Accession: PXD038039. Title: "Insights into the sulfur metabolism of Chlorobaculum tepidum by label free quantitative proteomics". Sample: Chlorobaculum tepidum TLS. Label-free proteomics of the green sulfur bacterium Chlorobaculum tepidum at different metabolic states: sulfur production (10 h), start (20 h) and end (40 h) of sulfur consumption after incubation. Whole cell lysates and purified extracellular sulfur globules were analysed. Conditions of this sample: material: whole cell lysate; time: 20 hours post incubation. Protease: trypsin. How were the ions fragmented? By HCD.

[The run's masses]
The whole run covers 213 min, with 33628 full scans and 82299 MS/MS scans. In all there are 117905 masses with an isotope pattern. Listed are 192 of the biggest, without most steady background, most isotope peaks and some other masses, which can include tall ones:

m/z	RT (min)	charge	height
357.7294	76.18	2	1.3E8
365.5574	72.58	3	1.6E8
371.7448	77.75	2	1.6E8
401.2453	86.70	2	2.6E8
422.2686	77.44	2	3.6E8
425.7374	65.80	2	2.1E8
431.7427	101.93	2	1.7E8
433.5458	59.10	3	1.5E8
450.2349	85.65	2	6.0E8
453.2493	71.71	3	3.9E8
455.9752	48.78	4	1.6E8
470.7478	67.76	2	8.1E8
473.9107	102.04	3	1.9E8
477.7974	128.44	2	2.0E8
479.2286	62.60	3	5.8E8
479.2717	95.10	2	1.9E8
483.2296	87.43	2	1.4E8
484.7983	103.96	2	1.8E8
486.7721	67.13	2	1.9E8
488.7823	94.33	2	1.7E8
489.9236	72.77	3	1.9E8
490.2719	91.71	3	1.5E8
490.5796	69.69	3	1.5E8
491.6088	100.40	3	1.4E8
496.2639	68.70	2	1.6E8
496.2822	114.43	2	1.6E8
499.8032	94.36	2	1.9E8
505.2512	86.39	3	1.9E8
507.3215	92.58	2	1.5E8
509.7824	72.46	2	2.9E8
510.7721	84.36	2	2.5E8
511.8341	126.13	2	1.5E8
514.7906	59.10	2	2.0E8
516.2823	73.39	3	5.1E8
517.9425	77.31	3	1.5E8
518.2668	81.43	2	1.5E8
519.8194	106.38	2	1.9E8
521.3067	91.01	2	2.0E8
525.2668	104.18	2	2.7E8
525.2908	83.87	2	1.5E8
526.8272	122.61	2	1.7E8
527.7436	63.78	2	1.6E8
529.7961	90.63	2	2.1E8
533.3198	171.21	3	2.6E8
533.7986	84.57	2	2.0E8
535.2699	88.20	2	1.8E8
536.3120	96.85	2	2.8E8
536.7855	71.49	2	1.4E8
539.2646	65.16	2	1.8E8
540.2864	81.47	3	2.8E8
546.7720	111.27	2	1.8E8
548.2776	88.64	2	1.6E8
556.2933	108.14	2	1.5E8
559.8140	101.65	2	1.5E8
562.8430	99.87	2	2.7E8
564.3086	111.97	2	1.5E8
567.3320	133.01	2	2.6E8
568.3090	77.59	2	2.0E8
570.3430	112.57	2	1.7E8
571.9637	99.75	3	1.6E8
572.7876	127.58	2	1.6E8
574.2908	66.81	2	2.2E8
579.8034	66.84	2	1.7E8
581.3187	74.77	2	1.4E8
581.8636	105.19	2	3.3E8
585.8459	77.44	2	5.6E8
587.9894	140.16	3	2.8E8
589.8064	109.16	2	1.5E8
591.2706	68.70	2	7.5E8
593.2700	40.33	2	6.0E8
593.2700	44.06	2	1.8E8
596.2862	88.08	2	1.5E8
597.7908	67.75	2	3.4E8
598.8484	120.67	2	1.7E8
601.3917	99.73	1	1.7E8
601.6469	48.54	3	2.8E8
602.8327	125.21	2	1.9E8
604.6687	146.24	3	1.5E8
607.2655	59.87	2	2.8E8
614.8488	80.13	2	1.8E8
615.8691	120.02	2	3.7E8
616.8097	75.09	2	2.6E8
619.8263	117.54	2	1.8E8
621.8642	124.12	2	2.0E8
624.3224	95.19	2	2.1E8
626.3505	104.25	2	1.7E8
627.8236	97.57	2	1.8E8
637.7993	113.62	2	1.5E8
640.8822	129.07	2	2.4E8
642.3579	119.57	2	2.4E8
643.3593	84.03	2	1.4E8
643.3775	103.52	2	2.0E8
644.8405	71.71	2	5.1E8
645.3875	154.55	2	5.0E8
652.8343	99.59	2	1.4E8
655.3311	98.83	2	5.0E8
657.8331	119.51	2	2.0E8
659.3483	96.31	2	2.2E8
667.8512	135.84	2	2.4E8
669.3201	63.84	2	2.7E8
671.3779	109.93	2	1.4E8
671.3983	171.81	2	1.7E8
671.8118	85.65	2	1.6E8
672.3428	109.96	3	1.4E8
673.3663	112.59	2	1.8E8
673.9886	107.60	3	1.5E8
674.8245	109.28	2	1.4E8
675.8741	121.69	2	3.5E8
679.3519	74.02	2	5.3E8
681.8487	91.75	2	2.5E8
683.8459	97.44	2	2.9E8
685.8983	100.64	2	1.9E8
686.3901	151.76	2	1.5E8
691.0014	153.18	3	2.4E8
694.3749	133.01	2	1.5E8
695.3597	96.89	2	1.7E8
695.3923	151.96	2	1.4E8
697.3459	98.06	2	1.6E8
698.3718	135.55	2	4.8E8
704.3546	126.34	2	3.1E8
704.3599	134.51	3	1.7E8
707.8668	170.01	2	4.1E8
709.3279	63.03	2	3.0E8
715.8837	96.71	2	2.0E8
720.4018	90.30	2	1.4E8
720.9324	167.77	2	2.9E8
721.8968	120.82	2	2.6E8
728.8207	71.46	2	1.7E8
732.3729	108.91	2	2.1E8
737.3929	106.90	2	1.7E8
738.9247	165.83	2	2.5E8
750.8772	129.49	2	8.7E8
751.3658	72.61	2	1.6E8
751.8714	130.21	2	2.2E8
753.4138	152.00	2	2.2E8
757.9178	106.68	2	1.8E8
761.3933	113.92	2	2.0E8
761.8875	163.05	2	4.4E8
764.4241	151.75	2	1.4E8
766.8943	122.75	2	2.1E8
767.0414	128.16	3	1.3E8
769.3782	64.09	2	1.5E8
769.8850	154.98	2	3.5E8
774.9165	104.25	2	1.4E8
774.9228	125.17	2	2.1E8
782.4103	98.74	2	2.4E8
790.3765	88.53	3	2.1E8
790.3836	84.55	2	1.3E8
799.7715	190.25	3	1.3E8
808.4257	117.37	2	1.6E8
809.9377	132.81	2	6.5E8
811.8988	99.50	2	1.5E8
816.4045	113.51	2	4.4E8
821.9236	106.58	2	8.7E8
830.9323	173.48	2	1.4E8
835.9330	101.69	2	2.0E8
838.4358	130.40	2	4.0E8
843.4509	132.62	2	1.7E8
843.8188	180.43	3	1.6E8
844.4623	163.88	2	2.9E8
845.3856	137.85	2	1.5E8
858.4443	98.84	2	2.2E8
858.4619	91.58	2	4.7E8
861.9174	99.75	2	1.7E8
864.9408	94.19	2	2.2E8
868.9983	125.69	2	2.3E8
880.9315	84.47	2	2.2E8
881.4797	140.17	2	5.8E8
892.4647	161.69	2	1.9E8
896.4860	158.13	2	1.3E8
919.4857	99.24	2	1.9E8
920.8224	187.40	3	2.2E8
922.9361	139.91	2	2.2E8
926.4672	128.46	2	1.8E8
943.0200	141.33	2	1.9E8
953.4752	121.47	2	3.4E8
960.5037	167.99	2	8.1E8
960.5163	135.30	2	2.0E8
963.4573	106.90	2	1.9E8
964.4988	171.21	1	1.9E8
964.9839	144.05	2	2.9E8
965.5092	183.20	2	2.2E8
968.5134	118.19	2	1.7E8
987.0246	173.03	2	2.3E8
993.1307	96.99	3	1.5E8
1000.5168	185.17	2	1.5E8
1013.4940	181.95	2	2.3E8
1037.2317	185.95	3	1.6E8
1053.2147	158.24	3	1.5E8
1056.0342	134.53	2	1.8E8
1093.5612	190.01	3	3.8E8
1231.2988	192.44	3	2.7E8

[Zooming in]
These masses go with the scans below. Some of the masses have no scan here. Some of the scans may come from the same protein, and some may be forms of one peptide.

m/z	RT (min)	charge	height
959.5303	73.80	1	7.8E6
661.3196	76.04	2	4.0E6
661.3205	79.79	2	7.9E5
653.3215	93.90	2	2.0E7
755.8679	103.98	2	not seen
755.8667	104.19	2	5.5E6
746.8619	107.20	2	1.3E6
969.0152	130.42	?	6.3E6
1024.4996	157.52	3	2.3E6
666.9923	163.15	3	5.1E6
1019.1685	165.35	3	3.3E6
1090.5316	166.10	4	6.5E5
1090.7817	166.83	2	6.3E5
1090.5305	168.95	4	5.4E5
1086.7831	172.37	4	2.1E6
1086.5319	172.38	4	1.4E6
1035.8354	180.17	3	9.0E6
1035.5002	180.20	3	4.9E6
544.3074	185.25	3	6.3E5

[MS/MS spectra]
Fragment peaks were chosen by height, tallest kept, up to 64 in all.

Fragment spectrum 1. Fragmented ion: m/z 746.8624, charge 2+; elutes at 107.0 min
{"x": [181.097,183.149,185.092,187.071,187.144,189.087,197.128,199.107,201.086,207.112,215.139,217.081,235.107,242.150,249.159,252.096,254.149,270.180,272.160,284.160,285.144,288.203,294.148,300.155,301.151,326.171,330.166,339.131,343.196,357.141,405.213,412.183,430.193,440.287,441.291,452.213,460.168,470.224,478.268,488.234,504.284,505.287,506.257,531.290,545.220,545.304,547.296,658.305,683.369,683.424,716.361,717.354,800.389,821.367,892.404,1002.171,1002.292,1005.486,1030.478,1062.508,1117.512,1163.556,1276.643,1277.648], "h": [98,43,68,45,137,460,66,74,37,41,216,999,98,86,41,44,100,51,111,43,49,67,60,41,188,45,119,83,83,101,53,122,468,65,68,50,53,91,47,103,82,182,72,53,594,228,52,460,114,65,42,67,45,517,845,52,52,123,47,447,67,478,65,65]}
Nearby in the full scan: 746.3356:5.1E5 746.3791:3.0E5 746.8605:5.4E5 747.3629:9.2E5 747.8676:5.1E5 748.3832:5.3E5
Fragment matches: y3+ +N[-17.0265]GK (301.151); y4+ +E (430.193); y5+ +D (545.220); y6+ +I (658.305); y7+ +Y (821.367); y8+ +A (892.404); y9+ +I (1005.486); y10+ +G (1062.508); y11+ +T (1163.556); y12+ +I (1276.643); b2+ +SE (217.081); b3+ +I (330.166); b5+ +TG (488.234); y4-H2O+ (412.183); b5-H2O+ (470.224); a2+ (189.087); int(IT-CO) (187.144); int(IT-H2O) (197.128); int(AY-CO) (207.112); int(IT) (215.139); int(AY) (235.107); int(GIA) (242.150); int(ITG-H2O) (254.149); int(ITG) (272.160); int(TGIA) (343.196); int(GIAY) (405.213); y12+ 13C (1277.648)
Top candidate: SEITGIAYIDEN[-17.0265]GK
Confidence: more likely than not
Competing matches: none found

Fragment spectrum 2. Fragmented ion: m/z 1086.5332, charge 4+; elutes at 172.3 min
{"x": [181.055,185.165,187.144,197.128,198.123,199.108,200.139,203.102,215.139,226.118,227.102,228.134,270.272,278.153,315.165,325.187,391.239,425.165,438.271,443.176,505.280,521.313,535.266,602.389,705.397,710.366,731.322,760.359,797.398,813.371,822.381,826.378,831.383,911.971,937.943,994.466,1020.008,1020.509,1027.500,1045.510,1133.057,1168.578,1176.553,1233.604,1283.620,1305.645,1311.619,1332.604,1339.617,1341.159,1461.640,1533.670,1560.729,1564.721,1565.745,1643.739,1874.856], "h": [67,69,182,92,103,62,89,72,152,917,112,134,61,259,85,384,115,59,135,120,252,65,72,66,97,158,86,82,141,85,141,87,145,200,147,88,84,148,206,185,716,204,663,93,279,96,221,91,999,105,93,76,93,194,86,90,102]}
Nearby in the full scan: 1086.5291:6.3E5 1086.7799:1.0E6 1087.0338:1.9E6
Fragment matches: y2+ +MK (278.153); y3+ +L (391.239); y4+ +N (505.280); y6+ +TV (705.397); y12+ (1305.645); y16++ (911.971); y18++ +TD (1020.008); y20++ +PE (1133.057); y21++ +A (1168.578); y23++ +TE (1283.620); b2+ +TI (215.139); b7+ (710.366); b8+ +S (797.398); b10+ +TF (1045.510); b11+ +M (1176.553); b12+ +Y (1339.617); b14+ +PQ (1564.721); b2-H2O+ (197.128); b10-H2O+ (1027.500); a2+ (187.144); a12+ (1311.619); int(PQ-CO) (198.123); int(PE-CO) (199.108); int(QV-CO) (200.139); int(PQ) (226.118); int(PE) (227.102); int(QV) (228.134); int(TVN) (315.165); int(PQV) (325.187); int(PQVL) (438.271); int(PETD) (443.176); y18++ 13C (1020.509)
Top candidate: TIMGGIHSTFMYPQVLTEAPETDYVVRGEGEEVTVNLMK at M+1
Confidence: highly likely
Competing matches: none found

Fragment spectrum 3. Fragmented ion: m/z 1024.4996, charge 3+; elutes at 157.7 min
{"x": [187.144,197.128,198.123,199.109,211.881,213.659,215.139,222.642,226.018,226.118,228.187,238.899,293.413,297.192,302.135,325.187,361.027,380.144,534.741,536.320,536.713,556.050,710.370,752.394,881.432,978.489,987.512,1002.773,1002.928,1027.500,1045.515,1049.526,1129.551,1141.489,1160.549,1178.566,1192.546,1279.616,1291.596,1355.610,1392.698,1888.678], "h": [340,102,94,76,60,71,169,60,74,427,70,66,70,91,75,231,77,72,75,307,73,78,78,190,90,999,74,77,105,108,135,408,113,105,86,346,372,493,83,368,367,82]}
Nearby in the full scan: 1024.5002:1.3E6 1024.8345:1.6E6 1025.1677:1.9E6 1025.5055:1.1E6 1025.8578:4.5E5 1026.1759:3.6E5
Fragment matches: y4+ (536.320); y6+ +TD (752.394); y7+ +E (881.432); y8+ +P (978.489); y9+ +A (1049.526); y10+ +E (1178.566); y11+ +T (1279.616); y12+ +L (1392.698); b2+ +TI (215.139); b7+ (710.370); b10+ +STF (1045.515); b11+ +M[+15.9949] (1192.546); b12+ +Y (1355.610); b21++ (1160.549); b2-H2O+ (197.128); b10-H2O+ (1027.500); a2+ (187.144); int(PQ-CO) (198.123); int(PQ) (226.118); int(TEA) (302.135); int(PQV) (325.187); int(TDY) (380.144)
Top candidate: TIMGGIHSTFM[+15.9949]YPQVLTEAPETDYVVR
Confidence: almost certain
Competing matches: none found

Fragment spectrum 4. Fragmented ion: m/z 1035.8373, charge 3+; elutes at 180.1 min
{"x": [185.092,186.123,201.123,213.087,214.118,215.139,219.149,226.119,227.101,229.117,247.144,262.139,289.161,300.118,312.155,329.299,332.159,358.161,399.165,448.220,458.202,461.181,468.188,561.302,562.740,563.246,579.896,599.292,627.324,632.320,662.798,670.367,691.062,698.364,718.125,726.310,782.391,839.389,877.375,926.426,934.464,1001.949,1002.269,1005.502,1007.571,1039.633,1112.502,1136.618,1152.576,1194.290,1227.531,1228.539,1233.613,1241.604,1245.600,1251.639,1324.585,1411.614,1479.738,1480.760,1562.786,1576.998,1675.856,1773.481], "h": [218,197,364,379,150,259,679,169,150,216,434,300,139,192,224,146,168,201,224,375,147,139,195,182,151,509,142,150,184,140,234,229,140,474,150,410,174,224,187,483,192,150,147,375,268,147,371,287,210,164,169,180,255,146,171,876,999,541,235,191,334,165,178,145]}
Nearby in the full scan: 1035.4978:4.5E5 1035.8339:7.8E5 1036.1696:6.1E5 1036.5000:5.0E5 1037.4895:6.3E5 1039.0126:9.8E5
Fragment matches: y2+ +DK (262.139); y3+ +W (448.220); y4+ +D (563.246); y5+ +Y (726.310); y6+ +L (839.389); y7+ +S (926.426); y8+ +W (1112.502); y9+ +D (1227.531); y10+ +P (1324.585); y10++ (662.798); y11+ +S (1411.614); b2+ +VF (247.144); b6+ (561.302); b7+ +H (698.364); b10+ +PVI (1007.571); b11+ +E (1136.618); b12+ +D (1251.639); b14+ +LD (1479.738); b12-H2O+ (1233.613); b15-H2O+ (1562.786); b16-H2O+ (1675.856); a2+ (219.149); a7+ (670.367); int(SP) (185.092); int(LS) (201.123); int(PD) (213.087); int(TL) (215.139); int(DL) (229.117); int(SPD) (300.118); int(IED) (358.161); int(PDW) (399.165); y9+ 13C (1228.539)
Top candidate: VFATAAHPVIEDLDTLSPDWSLYDWDK at M+1
Confidence: almost certain
Competing matches: none found

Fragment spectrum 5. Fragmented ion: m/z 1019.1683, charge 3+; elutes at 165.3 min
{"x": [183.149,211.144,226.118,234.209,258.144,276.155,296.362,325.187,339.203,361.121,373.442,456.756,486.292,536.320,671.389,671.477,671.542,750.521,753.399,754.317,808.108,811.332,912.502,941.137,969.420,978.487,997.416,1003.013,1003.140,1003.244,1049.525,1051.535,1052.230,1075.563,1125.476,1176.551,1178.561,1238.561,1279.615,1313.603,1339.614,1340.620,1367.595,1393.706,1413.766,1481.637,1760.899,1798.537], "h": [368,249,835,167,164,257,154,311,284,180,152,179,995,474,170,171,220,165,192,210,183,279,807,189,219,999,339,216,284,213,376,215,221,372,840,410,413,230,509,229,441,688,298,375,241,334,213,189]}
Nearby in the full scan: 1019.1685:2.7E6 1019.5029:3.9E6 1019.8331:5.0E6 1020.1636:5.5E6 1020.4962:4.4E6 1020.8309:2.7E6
Compared with scan 3, this peptide measures about 15.99 Da lighter. Recurring here: scan 3's y4+, y8+, y9+, y10+ and y11+. Shifted by that mass: that scan's b11+ to 1176.551, b12+ to 1339.614.
Fragment matches: y4+ (536.320); y8+ (978.487); y9+ +A (1049.525); y10+ +E (1178.561); y11+ +T (1279.615); b11+ (1176.551); b12+ +Y (1339.614); int(PQV) (325.187); b12+ 13C (1340.620)
Top candidate: TIMGGIHSTFMYPQVLTEAPETDYVVR
Confidence: highly likely
Competing matches: none found

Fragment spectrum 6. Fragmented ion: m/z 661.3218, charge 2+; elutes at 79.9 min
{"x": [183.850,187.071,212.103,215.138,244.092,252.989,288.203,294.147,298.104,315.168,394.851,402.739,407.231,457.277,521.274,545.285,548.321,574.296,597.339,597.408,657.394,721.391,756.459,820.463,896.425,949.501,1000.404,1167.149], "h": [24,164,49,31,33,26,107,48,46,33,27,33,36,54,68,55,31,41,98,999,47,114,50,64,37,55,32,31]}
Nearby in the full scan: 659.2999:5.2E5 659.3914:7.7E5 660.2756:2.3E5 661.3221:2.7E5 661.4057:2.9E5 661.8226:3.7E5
Fragment matches: y2+ +M[+15.9949]K (294.147); y3+ +L (407.231); y4+ +N (521.274); y6+ +TV (721.391); y7+ +V (820.463); y8+ +E (949.501); b2+ +GE (187.071); b3+ +G (244.092); y4-CH4SO+ (457.277); y6-CH4SO+ (657.394); y7-CH4SO+ (756.459); int(TVN) (315.168)
Top candidate: GEGEEVTVNLM[+15.9949]K
Confidence: almost certain
Competing matches: none found

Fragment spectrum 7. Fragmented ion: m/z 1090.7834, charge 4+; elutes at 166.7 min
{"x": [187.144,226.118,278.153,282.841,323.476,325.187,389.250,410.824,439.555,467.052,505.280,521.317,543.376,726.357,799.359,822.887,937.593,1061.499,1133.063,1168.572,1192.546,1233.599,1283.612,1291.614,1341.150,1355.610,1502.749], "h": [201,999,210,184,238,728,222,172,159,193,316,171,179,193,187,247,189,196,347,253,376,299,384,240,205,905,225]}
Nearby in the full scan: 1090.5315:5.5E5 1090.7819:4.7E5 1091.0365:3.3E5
Fragment matches: y2+ +MK (278.153); y4+ +NL (505.280); y20++ (1133.063); y21++ +A (1168.572); y23++ +TE (1283.612); b7+ (726.357); b10+ +STF (1061.499); b11+ +M (1192.546); b12+ +Y (1355.610); b12-CH4SO+ (1291.614); a2+ (187.144); int(PQ) (226.118); int(PQV) (325.187)
Top candidate: TIM[+15.9949]GGIHSTFMYPQVLTEAPETDYVVRGEGEEVTVNLMK at M+2
Confidence: about even
Competing matches: none found

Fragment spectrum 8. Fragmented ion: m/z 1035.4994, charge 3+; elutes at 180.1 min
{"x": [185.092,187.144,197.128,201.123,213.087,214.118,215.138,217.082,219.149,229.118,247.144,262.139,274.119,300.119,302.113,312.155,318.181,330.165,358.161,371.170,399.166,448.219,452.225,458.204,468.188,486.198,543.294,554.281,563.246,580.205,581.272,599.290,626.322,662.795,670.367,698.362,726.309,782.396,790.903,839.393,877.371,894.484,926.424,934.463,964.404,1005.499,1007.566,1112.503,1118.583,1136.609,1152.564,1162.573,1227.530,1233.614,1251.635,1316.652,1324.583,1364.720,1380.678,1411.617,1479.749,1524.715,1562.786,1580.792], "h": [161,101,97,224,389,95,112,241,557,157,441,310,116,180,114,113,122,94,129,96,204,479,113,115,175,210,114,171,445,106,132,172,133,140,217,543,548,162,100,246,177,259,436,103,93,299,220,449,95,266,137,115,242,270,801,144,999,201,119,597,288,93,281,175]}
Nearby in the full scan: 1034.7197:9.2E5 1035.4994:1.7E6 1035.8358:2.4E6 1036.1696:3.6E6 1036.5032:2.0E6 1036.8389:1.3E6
Fragment matches: y2+ +DK (262.139); y3+ +W (448.219); y4+ +D (563.246); y5+ +Y (726.309); y6+ +L (839.393); y7+ +S (926.424); y8+ +W (1112.503); y9+ +D (1227.530); y10+ +P (1324.583); y10++ (662.795); y11+ +S (1411.617); b2+ +VF (247.144); b3+ +A (318.181); b7+ (698.362); b9+ +PV (894.484); b10+ +I (1007.566); b11+ +E (1136.609); b12+ +D (1251.635); b12++ (626.322); b13+ +L (1364.720); b14+ +D (1479.749); b15+ +T (1580.792); b15++ (790.903); b6-H2O+ (543.294); b12-H2O+ (1233.614); b15-H2O+ (1562.786); a2+ (219.149); a7+ (670.367); int(SP) (185.092); int(TL-CO) (187.144); int(PV) (197.128); int(LS) (201.123); int(PD) (213.087); int(TL) (215.138); int(DT) (217.082); int(DL) (229.118); int(WS) (274.119); int(SPD) (300.119); int(DW) (302.113); int(LDT-H2O) (312.155); int(LDT) (330.165); int(IED) (358.161); int(PDW) (399.166); int(SPDW) (486.198); int(PVIED) (554.281); int(YDWD) (580.205)
Top candidate: VFATAAHPVIEDLDTLSPDWSLYDWDK
Confidence: almost certain
Competing matches: none found

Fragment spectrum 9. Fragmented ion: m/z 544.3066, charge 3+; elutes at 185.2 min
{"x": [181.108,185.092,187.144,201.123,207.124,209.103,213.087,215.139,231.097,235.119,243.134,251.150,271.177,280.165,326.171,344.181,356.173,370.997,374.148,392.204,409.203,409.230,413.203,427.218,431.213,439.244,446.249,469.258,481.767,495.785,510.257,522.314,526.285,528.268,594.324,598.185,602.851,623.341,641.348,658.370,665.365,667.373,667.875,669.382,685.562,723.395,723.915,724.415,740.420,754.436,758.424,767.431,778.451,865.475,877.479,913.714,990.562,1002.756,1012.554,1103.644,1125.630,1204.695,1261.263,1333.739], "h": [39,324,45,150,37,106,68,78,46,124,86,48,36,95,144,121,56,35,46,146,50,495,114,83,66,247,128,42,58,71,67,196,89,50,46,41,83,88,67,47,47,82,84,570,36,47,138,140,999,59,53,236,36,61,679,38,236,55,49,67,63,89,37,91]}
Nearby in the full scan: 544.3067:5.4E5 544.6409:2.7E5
Fragment matches: -
Top candidate: not identified

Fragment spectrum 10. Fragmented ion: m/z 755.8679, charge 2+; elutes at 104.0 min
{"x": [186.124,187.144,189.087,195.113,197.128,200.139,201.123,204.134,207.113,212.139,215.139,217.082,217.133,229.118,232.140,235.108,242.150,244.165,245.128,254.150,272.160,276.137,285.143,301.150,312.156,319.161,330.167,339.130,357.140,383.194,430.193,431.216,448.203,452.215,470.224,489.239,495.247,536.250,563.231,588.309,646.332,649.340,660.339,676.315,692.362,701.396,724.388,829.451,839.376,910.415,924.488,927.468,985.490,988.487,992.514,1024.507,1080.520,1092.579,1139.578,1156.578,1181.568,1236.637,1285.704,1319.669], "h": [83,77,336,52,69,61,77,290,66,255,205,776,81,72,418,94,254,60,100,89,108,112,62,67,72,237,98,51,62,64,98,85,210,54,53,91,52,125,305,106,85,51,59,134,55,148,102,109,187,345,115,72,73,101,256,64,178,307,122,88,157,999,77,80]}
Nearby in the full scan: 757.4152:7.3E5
Fragment matches: y2+ +GK (204.134); y3+ +N[+0.9840] (319.161); y4+ +E (448.203); y5+ +D (563.231); y6+ +I (676.315); y7+ +Y (839.376); y8+ +A (910.415); y10+ +GI (1080.520); y11+ +T (1181.568); b2+ +SE (217.082); b3+ +I (330.167); b4+ +T (431.216); y2-H2O+ (186.124); y3-H2O+ (301.150); y4-H2O+ (430.193); b3-H2O+ (312.156); b5-H2O+ (470.224); a2+ (189.087); int(GIA) (242.150); int(ITG-H2O) (254.150); int(ITG) (272.160)
Top candidate: SEITGIAYIDEN[+0.9840]GK
Confidence: almost certain
Competing matches: none found

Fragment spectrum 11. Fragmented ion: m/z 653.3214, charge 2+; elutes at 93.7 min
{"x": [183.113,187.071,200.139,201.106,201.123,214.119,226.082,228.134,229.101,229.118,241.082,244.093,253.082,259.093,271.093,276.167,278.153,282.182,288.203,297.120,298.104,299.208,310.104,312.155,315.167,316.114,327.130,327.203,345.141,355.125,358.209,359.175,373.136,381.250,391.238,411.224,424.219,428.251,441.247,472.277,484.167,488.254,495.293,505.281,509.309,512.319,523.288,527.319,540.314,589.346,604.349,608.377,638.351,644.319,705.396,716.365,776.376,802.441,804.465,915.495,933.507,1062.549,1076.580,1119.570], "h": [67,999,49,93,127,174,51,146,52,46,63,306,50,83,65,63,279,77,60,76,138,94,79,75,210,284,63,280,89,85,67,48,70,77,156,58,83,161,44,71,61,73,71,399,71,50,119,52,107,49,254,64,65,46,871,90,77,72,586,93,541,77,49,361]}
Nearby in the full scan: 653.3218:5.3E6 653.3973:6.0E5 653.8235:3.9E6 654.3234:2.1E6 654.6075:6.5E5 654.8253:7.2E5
Against scan 6, the neutral mass is about 16.00 Da lighter. Recurring here: that scan's b2+ and b3+. Shifted by that mass: scan 6's y2+ to 278.153, y3+ to 391.238, y4+ to 505.281, y6+ to 705.396, y7+ to 804.465.
Fragment matches: y2+ +MK (278.153); y3+ +L (391.238); y4+ +N (505.281); y5+ +V (604.349); y6+ +T (705.396); y7+ +V (804.465); y8+ +E (933.507); y9+ +E (1062.549); y10+ +G (1119.570); b2+ +GE (187.071); b3+ +G (244.093); b4+ +E (373.136); y4-NH3+ (488.254); y8-H2O+ (915.495); b3-H2O+ (226.082); b4-H2O+ (355.125); b5-H2O+ (484.167); a4+ (345.141); precursor-H2O++ (644.319); int(VT-H2O) (183.113); int(NL-CO) (200.139); int(VT) (201.123); int(VN) (214.119); int(NL) (228.134); int(EV) (229.118); int(EE-H2O) (241.082); int(EE) (259.093); int(EGE-H2O) (298.104); int(TVN) (315.167); int(EGE) (316.114); int(VNL) (327.203); int(NLM) (359.175); int(TVNL) (428.251)
Top candidate: GEGEEVTVNLMK
Confidence: almost certain
Competing matches: none found

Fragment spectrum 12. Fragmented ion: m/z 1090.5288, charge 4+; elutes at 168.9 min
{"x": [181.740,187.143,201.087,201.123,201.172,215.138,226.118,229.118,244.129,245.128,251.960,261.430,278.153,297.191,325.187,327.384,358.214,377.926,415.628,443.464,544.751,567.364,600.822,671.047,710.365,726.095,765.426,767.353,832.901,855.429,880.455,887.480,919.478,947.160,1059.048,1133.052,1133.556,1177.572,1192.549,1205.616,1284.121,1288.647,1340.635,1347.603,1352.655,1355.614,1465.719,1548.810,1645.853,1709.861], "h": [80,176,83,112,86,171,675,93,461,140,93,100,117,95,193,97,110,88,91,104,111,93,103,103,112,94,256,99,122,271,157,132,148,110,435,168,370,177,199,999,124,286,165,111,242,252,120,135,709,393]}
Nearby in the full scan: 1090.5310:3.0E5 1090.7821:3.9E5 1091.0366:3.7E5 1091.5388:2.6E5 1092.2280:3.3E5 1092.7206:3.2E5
Fragment matches: y2+ +MK (278.153); y20++ (1133.556); y23++ +TEA (1284.121); y24++ +L (1340.635); b2+ +TI (215.138); b7+ (710.365); b11+ (1192.549); b12+ +Y (1355.614); a2+ (187.143)
Top candidate: TIMGGIHSTFM[+15.9949]YPQVLTEAPETDYVVRGEGEEVTVN[+0.9840]LMK
Confidence: about even
Competing matches: none found

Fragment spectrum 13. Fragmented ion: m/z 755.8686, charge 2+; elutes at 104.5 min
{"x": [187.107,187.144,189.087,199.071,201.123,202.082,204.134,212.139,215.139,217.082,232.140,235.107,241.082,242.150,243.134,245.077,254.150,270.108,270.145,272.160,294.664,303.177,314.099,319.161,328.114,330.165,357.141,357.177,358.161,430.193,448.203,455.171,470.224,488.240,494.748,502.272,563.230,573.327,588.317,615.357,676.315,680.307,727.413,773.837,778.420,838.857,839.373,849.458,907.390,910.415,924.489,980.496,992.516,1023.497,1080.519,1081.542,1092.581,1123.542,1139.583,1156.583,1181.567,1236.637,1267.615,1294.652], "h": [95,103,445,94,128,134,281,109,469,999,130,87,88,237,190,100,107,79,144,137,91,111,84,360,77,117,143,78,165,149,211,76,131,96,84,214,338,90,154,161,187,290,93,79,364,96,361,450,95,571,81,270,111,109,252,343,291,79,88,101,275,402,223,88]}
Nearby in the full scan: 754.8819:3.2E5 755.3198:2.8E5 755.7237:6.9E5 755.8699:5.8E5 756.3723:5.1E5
Same precursor as scan 10. The peaks in common include that scan's y3+, y4+, y5+, y6+, y7+, y8+, y10+ and y11+.
Fragment matches: y2+ +GK (204.134); y3+ +N[+0.9840] (319.161); y4+ +E (448.203); y5+ +D (563.230); y6+ +I (676.315); y7+ +Y (839.373); y8+ +A (910.415); y9+ +I (1023.497); y10+ +G (1080.519); y11+ +T (1181.567); y12+ +I (1294.652); b2+ +SE (217.082); b3+ +I (330.165); b5+ +TG (488.240); y2-NH3+ (187.107); y4-H2O+ (430.193); b2-H2O+ (199.071); b5-H2O+ (470.224); a2+ (189.087); int(IT-CO) (187.144); int(IT) (215.139); int(AY) (235.107); int(GIA) (242.150); int(EI) (243.134); int(DE) (245.077); int(ITG-H2O) (254.150); int(ITG) (272.160); int(IDE) (358.161)
Top candidate: SEITGIAYIDEN[+0.9840]GK
Confidence: almost certain
Competing matches: none found

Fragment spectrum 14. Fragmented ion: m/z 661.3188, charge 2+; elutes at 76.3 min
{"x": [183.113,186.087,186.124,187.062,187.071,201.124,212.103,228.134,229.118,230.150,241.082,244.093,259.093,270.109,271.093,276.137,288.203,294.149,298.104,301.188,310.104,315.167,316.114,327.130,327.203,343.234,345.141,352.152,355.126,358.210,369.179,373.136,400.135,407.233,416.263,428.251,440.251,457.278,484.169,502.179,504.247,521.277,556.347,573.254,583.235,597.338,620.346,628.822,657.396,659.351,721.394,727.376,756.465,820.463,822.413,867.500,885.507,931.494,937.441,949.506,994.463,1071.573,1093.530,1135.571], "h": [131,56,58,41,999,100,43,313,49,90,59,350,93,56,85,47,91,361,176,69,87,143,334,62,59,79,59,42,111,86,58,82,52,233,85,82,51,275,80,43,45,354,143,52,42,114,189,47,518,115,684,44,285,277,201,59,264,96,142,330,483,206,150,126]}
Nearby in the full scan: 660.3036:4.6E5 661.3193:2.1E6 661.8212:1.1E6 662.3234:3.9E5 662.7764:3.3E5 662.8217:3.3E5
Same precursor as scan 6, but 4 min earlier. The peaks in common include that scan's b2+, b3+, y2+, y3+, y4+, y6+, y7+ and y8+.
Fragment matches: y2+ +M[+15.9949]K (294.149); y3+ +L (407.233); y4+ +N (521.277); y5+ +V (620.346); y6+ +T (721.394); y7+ +V (820.463); y8+ +E (949.506); y10+ +GE (1135.571); b2+ +GE (187.071); b3+ +G (244.093); b4+ +E (373.136); b5+ +E (502.179); y2-CH4SO+ (230.150); y2-H2O+ (276.137); y3-CH4SO+ (343.234); y4-CH4SO+ (457.278); y4-NH3+ (504.247); y5-CH4SO+ (556.347); y6-CH4SO+ (657.396); y7-CH4SO+ (756.465); y8-CH4SO+ (885.507); y8-H2O+ (931.494); y10-CH4SO+ (1071.573); b4-H2O+ (355.126); b5-H2O+ (484.169); b6-H2O+ (583.235); a4+ (345.141); int(VT-H2O) (183.113); int(VT) (201.124); int(NL) (228.134); int(EV) (229.118); int(EE-H2O) (241.082); int(EE) (259.093); int(EGE-H2O) (298.104); int(TVN) (315.167); int(EGE) (316.114); int(VNL) (327.203); int(TVNL) (428.251)
Top candidate: GEGEEVTVNLM[+15.9949]K
Confidence: almost certain
Competing matches: none found

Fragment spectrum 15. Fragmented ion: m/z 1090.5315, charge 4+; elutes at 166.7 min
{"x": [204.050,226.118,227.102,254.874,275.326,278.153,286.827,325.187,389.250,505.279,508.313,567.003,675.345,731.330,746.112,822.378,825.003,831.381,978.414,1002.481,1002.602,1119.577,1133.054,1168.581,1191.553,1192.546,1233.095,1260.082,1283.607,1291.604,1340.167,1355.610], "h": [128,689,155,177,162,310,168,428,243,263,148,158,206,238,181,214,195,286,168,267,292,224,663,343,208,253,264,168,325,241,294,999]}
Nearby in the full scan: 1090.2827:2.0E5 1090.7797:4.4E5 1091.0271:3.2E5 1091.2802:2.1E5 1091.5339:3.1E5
Fragment matches: y2+ +MK (278.153); y4+ +NL (505.279); y10+ (1119.577); y20++ (1133.054); y21++ +A (1168.581); y22++ +E (1233.095); y23++ +T (1283.607); y24++ +L (1340.167); b11+ (1192.546); b12+ +Y (1355.610); b12-CH4SO+ (1291.604); b23-NH3++ (1260.082); int(PQ) (226.118); int(PE) (227.102); int(PQV) (325.187)
Top candidate: TIM[+15.9949]GGIHSTFMYPQVLTEAPETDYVVRGEGEEVTVNLMK at M+1
Confidence: about even
Competing matches: TIMGGIHSTFM[+15.9949]YPQVLTEAPETDYVVRGEGEEVTVNLMK at M+1 [less likely]

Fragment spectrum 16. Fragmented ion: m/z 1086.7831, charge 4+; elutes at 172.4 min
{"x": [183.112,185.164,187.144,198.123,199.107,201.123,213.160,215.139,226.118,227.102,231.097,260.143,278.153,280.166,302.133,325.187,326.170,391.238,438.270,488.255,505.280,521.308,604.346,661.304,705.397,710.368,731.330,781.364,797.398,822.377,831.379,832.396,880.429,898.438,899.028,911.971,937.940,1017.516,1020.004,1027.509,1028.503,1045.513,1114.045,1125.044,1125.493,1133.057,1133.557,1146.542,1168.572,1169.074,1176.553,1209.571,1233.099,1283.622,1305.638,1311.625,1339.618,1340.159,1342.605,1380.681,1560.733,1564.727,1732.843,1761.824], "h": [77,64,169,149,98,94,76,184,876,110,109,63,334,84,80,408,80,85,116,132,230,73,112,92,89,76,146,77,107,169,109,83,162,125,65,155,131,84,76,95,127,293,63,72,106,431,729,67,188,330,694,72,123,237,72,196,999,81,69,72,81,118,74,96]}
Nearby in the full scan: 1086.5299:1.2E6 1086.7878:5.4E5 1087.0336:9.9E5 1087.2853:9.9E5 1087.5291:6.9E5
Fragment matches: y2+ +MK (278.153); y3+ +L (391.238); y4+ +N (505.280); y5+ +V (604.346); y6+ +T (705.397); y12+ (1305.638); y16++ (911.971); y18++ +TD (1020.004); y20++ +PE (1133.057); y21++ +A (1168.572); y22++ +E (1233.099); y23++ +T (1283.622); y24++ +L (1340.159); b2+ +TI (215.139); b7+ (710.368); b8+ +S (797.398); b9+ +T (898.438); b10+ +F (1045.513); b11+ +M (1176.553); b12+ +Y (1339.618); b14+ +PQ (1564.727); b15++ +V (832.396); y2-H2O+ (260.143); y4-NH3+ (488.255); y25-H2O++ (1380.681); b9-H2O+ (880.429); b10-H2O+ (1027.509); b12-H2O++ (661.304); a2+ (187.144); a10+ (1017.516); a12+ (1311.625); int(VT-H2O) (183.112); int(VL-CO) (185.164); int(PQ-CO) (198.123); int(PE-CO) (199.107); int(VT) (201.123); int(VL) (213.160); int(PQ) (226.118); int(PE) (227.102); int(TE) (231.097); int(TEA) (302.133); int(PQV) (325.187); int(PQVL) (438.270); y20++ 13C (1133.557); y21++ 13C (1169.074)
Top candidate: TIMGGIHSTFMYPQVLTEAPETDYVVRGEGEEVTVNLMK at M+2
Confidence: almost certain
Competing matches: none found

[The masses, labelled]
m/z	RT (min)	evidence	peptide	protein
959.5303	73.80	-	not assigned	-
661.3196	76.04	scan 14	GEGEEVTVNLM[+15.9949]K	bchE
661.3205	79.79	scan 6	GEGEEVTVNLM[+15.9949]K	bchE
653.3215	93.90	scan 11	GEGEEVTVNLMK	bchE
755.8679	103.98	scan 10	SEITGIAYIDEN[+0.9840]GK	bchE
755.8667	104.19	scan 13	SEITGIAYIDEN[+0.9840]GK	bchE
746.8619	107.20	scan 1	SEITGIAYIDEN[-17.0265]GK (uncertain)	bchE, if the peptide is right
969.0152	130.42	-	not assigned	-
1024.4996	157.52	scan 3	TIMGGIHSTFM[+15.9949]YPQVLTEAPETDYVVR	bchE
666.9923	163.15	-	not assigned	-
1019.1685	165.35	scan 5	TIMGGIHSTFMYPQVLTEAPETDYVVR	bchE
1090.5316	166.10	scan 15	TIM[+15.9949]GGIHSTFMYPQVLTEAPETDYVVRGEGEEVTVNLMK at M+1 (site uncertain)	bchE
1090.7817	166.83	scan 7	TIM[+15.9949]GGIHSTFMYPQVLTEAPETDYVVRGEGEEVTVNLMK at M+2 (uncertain)	bchE, if the peptide is right
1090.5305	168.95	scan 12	TIMGGIHSTFM[+15.9949]YPQVLTEAPETDYVVRGEGEEVTVN[+0.9840]LMK (only a guess)	bchE, if the peptide is right
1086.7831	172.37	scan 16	TIMGGIHSTFMYPQVLTEAPETDYVVRGEGEEVTVNLMK at M+2	bchE
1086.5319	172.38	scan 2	TIMGGIHSTFMYPQVLTEAPETDYVVRGEGEEVTVNLMK at M+1	bchE
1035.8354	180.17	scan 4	VFATAAHPVIEDLDTLSPDWSLYDWDK at M+1	bchE
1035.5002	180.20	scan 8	VFATAAHPVIEDLDTLSPDWSLYDWDK	bchE
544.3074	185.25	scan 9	not assigned	-

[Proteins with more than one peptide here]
- Scans 2, 3, 4, 5, 6, 8, 10, 11, 13, 14, 15 and 16: 5 peptides of Magnesium-protoporphyrin IX monomethyl ester oxidative cyclase, 66 kDa subunit (bchE, H2VFK1). These scans cover residues 96-134 and 146-186 of its 546 residues. Scans 1, 7 and 12 may belong here too.